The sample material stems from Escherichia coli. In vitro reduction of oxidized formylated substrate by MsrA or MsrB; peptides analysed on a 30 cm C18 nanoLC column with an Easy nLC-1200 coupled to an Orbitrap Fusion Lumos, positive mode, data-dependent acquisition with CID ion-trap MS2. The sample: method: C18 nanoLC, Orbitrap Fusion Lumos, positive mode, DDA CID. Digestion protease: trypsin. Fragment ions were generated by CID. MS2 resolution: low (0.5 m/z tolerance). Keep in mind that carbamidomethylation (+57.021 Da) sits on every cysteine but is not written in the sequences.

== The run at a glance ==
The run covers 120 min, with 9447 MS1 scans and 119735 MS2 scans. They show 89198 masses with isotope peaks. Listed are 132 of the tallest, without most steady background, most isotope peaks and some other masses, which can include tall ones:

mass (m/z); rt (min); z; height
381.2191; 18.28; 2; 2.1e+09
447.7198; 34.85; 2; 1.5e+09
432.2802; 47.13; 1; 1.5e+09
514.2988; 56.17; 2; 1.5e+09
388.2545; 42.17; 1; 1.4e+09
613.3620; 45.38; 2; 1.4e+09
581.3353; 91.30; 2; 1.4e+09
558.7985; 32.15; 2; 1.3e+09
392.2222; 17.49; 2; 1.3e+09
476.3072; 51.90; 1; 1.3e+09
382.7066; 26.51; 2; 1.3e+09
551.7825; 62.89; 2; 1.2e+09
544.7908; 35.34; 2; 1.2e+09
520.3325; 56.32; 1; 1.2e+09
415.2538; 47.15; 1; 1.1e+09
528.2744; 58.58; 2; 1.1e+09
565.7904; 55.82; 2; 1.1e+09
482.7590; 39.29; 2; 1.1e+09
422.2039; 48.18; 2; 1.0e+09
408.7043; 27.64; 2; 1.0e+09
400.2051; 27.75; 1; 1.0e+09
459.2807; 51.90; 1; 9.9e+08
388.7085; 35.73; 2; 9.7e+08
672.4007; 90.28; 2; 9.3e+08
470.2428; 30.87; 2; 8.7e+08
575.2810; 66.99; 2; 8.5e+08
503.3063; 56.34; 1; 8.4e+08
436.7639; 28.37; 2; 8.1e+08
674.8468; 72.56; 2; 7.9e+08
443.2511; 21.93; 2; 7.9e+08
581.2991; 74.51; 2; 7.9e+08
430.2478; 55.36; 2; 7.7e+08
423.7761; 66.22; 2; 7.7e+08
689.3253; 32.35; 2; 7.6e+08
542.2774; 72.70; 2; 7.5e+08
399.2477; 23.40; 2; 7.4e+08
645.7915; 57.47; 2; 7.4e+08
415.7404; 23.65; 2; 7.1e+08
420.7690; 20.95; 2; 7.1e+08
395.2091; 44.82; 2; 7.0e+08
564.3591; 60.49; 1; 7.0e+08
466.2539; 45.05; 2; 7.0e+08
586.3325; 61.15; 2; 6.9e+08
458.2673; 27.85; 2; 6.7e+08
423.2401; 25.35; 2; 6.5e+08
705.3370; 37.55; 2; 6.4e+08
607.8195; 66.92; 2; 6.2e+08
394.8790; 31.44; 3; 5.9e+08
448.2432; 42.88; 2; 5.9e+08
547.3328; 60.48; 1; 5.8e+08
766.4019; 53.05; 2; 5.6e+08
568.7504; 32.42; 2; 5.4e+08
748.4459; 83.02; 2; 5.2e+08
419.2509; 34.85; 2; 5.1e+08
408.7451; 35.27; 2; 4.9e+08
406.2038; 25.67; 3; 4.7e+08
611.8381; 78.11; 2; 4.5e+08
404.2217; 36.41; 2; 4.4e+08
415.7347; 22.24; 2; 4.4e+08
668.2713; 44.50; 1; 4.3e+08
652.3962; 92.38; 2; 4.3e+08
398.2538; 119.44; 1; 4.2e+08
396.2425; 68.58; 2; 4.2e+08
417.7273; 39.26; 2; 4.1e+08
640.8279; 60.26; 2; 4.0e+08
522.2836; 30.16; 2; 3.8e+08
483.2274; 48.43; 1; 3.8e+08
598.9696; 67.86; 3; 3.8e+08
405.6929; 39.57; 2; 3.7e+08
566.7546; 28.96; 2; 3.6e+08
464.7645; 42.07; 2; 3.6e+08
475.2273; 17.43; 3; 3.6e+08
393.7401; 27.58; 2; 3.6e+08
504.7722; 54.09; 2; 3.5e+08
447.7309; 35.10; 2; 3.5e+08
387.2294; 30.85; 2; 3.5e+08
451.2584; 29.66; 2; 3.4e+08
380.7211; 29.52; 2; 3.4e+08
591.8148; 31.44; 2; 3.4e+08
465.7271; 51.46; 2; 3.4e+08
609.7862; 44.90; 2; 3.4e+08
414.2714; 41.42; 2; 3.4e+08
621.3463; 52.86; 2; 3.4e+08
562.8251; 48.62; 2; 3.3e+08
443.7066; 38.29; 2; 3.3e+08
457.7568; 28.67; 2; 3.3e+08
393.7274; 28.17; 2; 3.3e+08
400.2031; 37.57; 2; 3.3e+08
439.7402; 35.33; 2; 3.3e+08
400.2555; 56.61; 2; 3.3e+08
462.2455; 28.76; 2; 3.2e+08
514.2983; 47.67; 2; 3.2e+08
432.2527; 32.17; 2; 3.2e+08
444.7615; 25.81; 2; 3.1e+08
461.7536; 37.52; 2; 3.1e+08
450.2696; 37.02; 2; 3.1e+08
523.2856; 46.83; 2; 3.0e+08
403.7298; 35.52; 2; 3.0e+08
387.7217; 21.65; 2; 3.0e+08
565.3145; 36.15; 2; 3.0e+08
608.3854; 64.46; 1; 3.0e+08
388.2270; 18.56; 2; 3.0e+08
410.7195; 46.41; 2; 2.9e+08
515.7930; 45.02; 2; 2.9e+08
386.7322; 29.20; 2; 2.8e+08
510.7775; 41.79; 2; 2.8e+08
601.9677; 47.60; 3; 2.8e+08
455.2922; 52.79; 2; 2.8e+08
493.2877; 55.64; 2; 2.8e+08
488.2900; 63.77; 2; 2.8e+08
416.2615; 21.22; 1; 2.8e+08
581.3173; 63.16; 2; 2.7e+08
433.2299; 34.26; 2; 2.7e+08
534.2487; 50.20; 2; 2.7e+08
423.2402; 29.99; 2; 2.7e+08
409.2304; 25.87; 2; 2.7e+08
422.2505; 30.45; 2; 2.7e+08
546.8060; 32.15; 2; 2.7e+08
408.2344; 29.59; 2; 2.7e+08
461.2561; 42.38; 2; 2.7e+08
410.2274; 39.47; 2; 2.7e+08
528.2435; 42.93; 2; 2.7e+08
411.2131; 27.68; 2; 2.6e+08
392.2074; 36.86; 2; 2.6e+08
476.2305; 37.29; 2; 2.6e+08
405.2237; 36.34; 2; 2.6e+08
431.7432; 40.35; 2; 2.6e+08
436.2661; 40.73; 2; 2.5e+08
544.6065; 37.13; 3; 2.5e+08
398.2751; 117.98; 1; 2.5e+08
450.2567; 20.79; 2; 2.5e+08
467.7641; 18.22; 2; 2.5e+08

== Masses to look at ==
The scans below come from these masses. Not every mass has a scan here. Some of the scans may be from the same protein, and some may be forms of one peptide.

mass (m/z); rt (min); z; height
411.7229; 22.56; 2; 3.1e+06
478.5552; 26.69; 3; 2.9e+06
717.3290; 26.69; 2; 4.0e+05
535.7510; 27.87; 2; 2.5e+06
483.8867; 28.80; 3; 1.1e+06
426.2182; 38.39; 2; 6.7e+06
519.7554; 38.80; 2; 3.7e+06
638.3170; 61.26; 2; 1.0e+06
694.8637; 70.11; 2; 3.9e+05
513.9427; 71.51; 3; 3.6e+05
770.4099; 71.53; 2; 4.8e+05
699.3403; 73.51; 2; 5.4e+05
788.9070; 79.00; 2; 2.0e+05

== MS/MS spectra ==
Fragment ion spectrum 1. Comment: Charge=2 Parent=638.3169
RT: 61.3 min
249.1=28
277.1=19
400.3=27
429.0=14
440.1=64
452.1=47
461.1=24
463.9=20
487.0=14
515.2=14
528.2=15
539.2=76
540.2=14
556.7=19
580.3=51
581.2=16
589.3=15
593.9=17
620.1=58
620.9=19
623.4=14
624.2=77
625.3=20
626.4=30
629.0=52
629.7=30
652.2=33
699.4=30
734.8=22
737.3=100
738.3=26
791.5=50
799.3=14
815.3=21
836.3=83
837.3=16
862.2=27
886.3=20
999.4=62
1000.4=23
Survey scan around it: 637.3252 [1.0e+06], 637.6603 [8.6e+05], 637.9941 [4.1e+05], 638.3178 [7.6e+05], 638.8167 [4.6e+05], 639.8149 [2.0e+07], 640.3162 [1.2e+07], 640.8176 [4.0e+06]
Annotated peaks: 461.1 [y4+], 624.2 [y5+], 737.3 [y6+], 836.3 [y7+], 999.4 [y8+], 556.7 [y9++], 277.1 [b2+], 440.1 [b3+], 539.2 [b4+], 652.2 [b5+], 815.3 [b6+], 886.3 [b7+], 249.1 [a2+], 629.0 [parent-H2O++], 540.2 [b4+ iso1], 625.3 [y5+ iso1], 738.3 [y6+ iso1], 837.3 [y7+ iso1], 1000.4 [y8+ iso1]
Peptide: M[Dioxidation]LYVIYAQDK
Certainty: 0.90
Next best: none close
From: Protein YciI (yciI, P0AB55)

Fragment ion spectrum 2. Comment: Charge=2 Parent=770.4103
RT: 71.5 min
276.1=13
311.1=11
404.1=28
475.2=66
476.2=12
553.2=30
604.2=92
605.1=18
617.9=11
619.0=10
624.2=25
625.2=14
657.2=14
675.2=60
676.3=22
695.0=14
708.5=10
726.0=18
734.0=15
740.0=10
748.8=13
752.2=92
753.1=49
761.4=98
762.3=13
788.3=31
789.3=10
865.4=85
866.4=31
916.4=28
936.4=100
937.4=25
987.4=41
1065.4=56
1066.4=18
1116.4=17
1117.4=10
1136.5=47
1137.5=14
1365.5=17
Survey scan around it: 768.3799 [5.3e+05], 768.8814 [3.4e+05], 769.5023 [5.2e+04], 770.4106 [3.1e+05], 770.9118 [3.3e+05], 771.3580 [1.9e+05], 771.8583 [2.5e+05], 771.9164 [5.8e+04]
Annotated peaks: 276.1 [y2+], 404.1 [y3+], 475.2 [y4+], 604.2 [y5+], 675.2 [y6+], 788.3 [y7+], 916.4 [y8+], 987.4 [y9+], 1116.4 [y10+], 311.1 [b3+], 553.2 [b5+], 624.2 [b6+], 752.2 [b7+], 865.4 [b8+], 936.4 [b9+], 1065.4 [b10+], 1136.5 [b11+], 1365.5 [b13+], 657.2 [y6-H2O+], 761.4 [parent-H2O++], 476.2 [y4+ iso1], 605.1 [y5+ iso1], 676.3 [y6+ iso1], 753.1 [b7+ iso1], 789.3 [y7+ iso1], 866.4 [b8+ iso1], 937.4 [b9+ iso1], 1066.4 [b10+ iso1], 1117.4 [y10+ iso1], 1137.5 [b11+ iso1]
Peptide: [Delta:H(2)C(2)]-VANLEAQLAEAQTR
Certainty: 0.90
Next best: none close
From: Protein GrpE (grpE, P09372)

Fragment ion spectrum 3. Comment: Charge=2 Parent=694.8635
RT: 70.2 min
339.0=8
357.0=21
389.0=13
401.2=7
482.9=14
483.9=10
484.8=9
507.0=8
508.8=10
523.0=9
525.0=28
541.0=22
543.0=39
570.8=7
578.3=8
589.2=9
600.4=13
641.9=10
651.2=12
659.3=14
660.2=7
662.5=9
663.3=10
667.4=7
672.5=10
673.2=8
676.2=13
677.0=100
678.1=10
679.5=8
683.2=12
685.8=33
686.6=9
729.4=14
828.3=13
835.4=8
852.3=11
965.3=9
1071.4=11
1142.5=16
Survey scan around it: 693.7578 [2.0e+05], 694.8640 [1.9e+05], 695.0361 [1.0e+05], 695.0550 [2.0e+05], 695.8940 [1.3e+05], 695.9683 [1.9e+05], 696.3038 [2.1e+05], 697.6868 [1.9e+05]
Annotated peaks: 401.2 [y3+], 600.4 [y5+], 729.4 [y6+], 828.3 [y7+], 1071.4 [y9+], 1142.5 [y10+], 543.0 [b5-H2O+], 685.8 [parent-H2O++]
Peptide: M[Oxidation]VADQVEQAILR
Certainty: 0.99
Next best: none close
From: Cation-efflux pump FieF (fieF, P69381)

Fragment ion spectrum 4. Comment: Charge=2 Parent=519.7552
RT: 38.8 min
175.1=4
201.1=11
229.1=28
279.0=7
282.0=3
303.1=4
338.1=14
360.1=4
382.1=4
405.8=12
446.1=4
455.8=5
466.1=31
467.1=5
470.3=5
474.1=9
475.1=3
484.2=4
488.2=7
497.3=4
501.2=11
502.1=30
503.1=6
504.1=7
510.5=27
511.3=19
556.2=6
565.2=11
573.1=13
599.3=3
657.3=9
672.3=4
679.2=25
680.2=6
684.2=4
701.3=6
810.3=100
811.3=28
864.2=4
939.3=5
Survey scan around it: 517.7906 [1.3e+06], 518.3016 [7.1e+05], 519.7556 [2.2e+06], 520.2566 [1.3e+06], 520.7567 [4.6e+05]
Annotated peaks: 175.1 [y1+], 338.1 [y2+], 466.1 [y3+], 565.2 [y4+], 679.2 [y5+], 810.3 [y6+], 405.8 [y6++], 939.3 [y7+], 470.3 [y7++], 229.1 [b2+], 360.1 [b3+], 474.1 [b4+], 573.1 [b5+], 701.3 [b6+], 864.2 [b7+], 556.2 [b5-NH3+], 684.2 [b6-NH3+], 201.1 [a2+], 446.1 [a4+], 510.5 [parent-H2O++], 467.1 [y3+ iso1], 475.1 [b4+ iso1], 680.2 [y5+ iso1], 811.3 [y6+ iso1]
Peptide: VEMNVQYR
Certainty: 0.99
Next best: none close
From: Protein HflK (hflK, P0ABC8)

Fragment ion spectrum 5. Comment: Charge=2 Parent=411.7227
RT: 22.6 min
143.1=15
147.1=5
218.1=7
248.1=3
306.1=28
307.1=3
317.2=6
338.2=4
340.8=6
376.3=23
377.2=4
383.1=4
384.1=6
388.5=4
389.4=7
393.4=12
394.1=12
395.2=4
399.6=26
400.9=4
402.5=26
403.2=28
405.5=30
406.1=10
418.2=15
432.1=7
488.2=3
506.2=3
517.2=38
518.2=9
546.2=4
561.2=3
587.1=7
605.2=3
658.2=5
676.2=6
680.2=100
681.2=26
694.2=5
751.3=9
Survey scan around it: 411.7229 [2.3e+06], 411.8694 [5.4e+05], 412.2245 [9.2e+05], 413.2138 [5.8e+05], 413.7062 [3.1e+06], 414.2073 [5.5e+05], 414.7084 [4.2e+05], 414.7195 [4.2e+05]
Annotated peaks: 147.1 [y1+], 218.1 [y2+], 317.2 [y3+], 418.2 [y4+], 517.2 [y5+], 680.2 [y6+], 340.8 [y6++], 751.3 [y7+], 376.3 [y7++], 143.1 [b2+], 306.1 [b3+], 506.2 [b5+], 605.2 [b6+], 676.2 [b7+], 488.2 [b5-H2O+], 587.1 [b6-H2O+], 402.5 [parent-H2O++], 518.2 [y5+ iso1], 681.2 [y6+ iso1]
Peptide: AAM[Dioxidation]VTVAK
Certainty: 0.90
Next best: none close
From: Protein GrpE (grpE, P09372)

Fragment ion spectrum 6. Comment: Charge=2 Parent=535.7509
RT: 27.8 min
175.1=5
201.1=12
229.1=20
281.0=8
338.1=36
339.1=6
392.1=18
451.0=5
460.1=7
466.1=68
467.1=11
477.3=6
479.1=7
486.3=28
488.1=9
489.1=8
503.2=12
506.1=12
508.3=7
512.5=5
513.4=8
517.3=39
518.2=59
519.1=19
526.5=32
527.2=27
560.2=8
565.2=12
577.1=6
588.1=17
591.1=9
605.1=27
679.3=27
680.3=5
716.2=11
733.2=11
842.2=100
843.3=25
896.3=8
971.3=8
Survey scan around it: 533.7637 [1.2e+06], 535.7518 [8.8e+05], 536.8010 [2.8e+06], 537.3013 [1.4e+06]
Relative to scan 4, the neutral mass is about 31.99 Da heavier. Recurring here: that scan's b2+, y1+, y2+, y3+, y4+ and y5+. Shifted by that mass: scan 4's b3+ to 392.1, b4+ to 506.1, b5+ to 605.1, b6+ to 733.2, b7+ to 896.3.
Annotated peaks: 175.1 [y1+], 338.1 [y2+], 466.1 [y3+], 565.2 [y4+], 679.3 [y5+], 842.2 [y6+], 971.3 [y7+], 486.3 [y7++], 229.1 [b2+], 392.1 [b3+], 506.1 [b4+], 605.1 [b5+], 733.2 [b6+], 896.3 [b7+], 477.3 [y7-H2O++], 488.1 [b4-H2O+], 588.1 [b5-NH3+], 716.2 [b6-NH3+], 201.1 [a2+], 577.1 [a5+], 526.5 [parent-H2O++], 467.1 [y3+ iso1], 680.3 [y5+ iso1], 843.3 [y6+ iso1]
Peptide: VEM[Dioxidation]NVQYR
Certainty: 0.90
Next best: none close
From: Protein HflK (hflK, P0ABC8)

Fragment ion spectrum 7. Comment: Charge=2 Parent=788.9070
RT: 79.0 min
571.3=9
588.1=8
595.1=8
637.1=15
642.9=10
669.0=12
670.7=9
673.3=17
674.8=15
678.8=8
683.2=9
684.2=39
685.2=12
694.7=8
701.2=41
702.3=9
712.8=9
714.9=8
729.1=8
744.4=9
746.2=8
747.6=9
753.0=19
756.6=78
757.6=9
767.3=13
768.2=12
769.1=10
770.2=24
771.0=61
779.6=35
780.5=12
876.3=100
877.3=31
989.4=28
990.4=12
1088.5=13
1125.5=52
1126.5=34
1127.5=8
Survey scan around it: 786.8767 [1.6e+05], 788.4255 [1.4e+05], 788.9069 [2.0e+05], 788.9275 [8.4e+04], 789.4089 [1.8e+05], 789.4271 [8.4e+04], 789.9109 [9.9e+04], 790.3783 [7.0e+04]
Annotated peaks: 876.3 [y7+], 989.4 [y8+], 1088.5 [y9+], 674.8 [y11++], 588.1 [b6+], 701.2 [b7+], 684.2 [b7-NH3+], 673.3 [a7+], 779.6 [parent-H2O++], 685.2 [b7-NH3+ iso1], 702.3 [b7+ iso1], 877.3 [y7+ iso1], 990.4 [y8+ iso1]
Peptide: GGNLM[Oxidation]VLPLDQM[Dioxidation]LK
Certainty: 0.35
Next best: none close
From: Protein HflK (hflK, P0ABC8), if the peptide is right

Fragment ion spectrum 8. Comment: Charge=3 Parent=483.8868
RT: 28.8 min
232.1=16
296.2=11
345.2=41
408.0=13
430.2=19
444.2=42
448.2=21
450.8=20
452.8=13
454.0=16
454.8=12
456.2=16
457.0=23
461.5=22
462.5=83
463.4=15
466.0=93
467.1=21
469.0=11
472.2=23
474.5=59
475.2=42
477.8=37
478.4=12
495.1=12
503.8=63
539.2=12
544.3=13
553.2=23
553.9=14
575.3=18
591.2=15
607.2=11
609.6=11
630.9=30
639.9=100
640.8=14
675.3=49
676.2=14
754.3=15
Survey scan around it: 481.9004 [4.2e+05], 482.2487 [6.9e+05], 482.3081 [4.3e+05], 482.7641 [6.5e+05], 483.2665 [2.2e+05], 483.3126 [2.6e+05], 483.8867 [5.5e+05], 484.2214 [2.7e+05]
Annotated peaks: 232.1 [y2+], 345.2 [y3+], 444.2 [y4+], 591.2 [y5+], 296.2 [y5++], 430.2 [b7++], 503.8 [b8++], 553.2 [b9++], 609.6 [b10++], 544.3 [b9-H2O++], 477.8 [parent-H2O+++]
Peptide: M[Dioxidation]SVHDQEM[Oxidation]VIGR
Certainty: 0.35
Next best: none close
From: Dye-decolorizing peroxidase YfeX (yfeX, P76536), if the peptide is right

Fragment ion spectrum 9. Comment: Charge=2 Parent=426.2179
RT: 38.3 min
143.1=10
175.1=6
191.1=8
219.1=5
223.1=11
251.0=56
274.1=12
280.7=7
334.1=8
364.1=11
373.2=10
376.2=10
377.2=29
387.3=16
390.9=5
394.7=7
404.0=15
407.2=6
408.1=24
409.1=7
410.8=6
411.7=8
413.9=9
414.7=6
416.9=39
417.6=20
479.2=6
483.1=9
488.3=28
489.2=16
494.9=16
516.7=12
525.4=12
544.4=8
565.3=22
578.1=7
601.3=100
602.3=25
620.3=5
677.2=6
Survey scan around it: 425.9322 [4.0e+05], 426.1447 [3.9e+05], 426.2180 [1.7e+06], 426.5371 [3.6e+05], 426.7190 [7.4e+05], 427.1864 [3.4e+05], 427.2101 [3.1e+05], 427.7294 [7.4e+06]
Annotated peaks: 175.1 [y1+], 274.1 [y2+], 373.2 [y3+], 488.3 [y4+], 601.3 [y5+], 251.0 [b2+], 364.1 [b3+], 479.2 [b4+], 578.1 [b5+], 677.2 [b6+], 223.1 [a2+], 416.9 [parent-H2O++], 602.3 [y5+ iso1]
Peptide: SM[Dioxidation]LDVVR
Certainty: 0.85
Next best: none close
From: Protein GrpE (grpE, P09372)

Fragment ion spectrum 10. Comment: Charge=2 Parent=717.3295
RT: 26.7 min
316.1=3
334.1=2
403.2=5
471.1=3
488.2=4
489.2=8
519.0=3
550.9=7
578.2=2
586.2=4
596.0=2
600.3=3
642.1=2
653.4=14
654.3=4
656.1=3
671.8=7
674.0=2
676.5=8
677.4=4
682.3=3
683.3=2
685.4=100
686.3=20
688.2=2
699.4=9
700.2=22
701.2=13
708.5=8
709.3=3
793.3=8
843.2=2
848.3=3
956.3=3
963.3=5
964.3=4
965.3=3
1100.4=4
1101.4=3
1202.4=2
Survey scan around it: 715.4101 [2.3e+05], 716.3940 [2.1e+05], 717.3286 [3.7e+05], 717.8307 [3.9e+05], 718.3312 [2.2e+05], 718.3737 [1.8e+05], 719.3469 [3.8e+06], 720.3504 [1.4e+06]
Annotated peaks: 848.3 [y7+], 963.3 [y8+], 1100.4 [y9+], 550.9 [y9++], 600.3 [y10++], 334.1 [b3+], 471.1 [b4+], 586.2 [b5+], 843.2 [b7+], 1202.4 [b10+], 316.1 [b3-H2O+], 1101.4 [y9+ iso1]
Peptide: M[Oxidation]SVHDQEM[Oxidation]VIGR
Certainty: 0.90
Next best: none close
From: Dye-decolorizing peroxidase YfeX (yfeX, P76536)

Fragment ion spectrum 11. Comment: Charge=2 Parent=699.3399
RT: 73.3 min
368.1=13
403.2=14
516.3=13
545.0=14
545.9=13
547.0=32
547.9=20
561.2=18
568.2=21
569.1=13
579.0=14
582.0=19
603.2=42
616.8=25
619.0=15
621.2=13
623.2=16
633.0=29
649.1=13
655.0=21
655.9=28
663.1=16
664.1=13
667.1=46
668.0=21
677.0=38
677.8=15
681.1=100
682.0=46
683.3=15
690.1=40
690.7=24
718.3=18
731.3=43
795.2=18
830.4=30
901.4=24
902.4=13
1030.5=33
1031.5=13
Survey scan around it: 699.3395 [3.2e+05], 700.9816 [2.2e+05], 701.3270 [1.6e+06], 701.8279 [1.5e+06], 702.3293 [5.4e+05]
Annotated peaks: 403.2 [y3+], 516.3 [y4+], 603.2 [y5+], 731.3 [y6+], 830.4 [y7+], 901.4 [y8+], 1030.5 [y9+], 368.1 [b3+], 568.2 [b5+], 667.1 [b6+], 795.2 [b7+], 649.1 [b6-H2O+], 690.1 [parent-H2O++], 668.0 [b6+ iso1], 902.4 [y8+ iso1], 1031.5 [y9+ iso1]
Peptide: M[Oxidation]GYEAVQSLLDR
Certainty: 0.99
Next best: none close
From: Cation-efflux pump FieF (fieF, P69381)

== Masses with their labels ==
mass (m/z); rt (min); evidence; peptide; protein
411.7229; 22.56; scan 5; AAM[Dioxidation]VTVAK; grpE
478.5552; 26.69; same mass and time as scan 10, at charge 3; M[Oxidation]SVHDQEM[Oxidation]VIGR; yfeX
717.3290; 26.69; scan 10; M[Oxidation]SVHDQEM[Oxidation]VIGR; yfeX
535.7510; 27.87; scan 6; VEM[Dioxidation]NVQYR; hflK
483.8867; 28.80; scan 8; M[Dioxidation]SVHDQEM[Oxidation]VIGR (only a guess); yfeX, if the peptide is right
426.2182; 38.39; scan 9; SM[Dioxidation]LDVVR; grpE
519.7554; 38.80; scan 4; VEMNVQYR; hflK
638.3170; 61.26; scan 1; M[Dioxidation]LYVIYAQDK; yciI
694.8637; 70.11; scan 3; M[Oxidation]VADQVEQAILR; fieF
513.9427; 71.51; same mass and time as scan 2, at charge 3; [Delta:H(2)C(2)]-VANLEAQLAEAQTR; grpE
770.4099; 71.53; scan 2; [Delta:H(2)C(2)]-VANLEAQLAEAQTR; grpE
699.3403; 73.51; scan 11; M[Oxidation]GYEAVQSLLDR; fieF
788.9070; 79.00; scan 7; GGNLM[Oxidation]VLPLDQM[Dioxidation]LK (only a guess); hflK, if the peptide is right

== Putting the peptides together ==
- Scans 2, 5 and 9: 3 peptides of Protein GrpE (grpE, P09372). These scans cover residues 44-57, 129-135 and 187-194 of its 197 residues.
- Scans 3 and 11: 2 peptides of Cation-efflux pump FieF (fieF, P69381). These scans cover residues 197-208 and 262-273 of its 300 residues.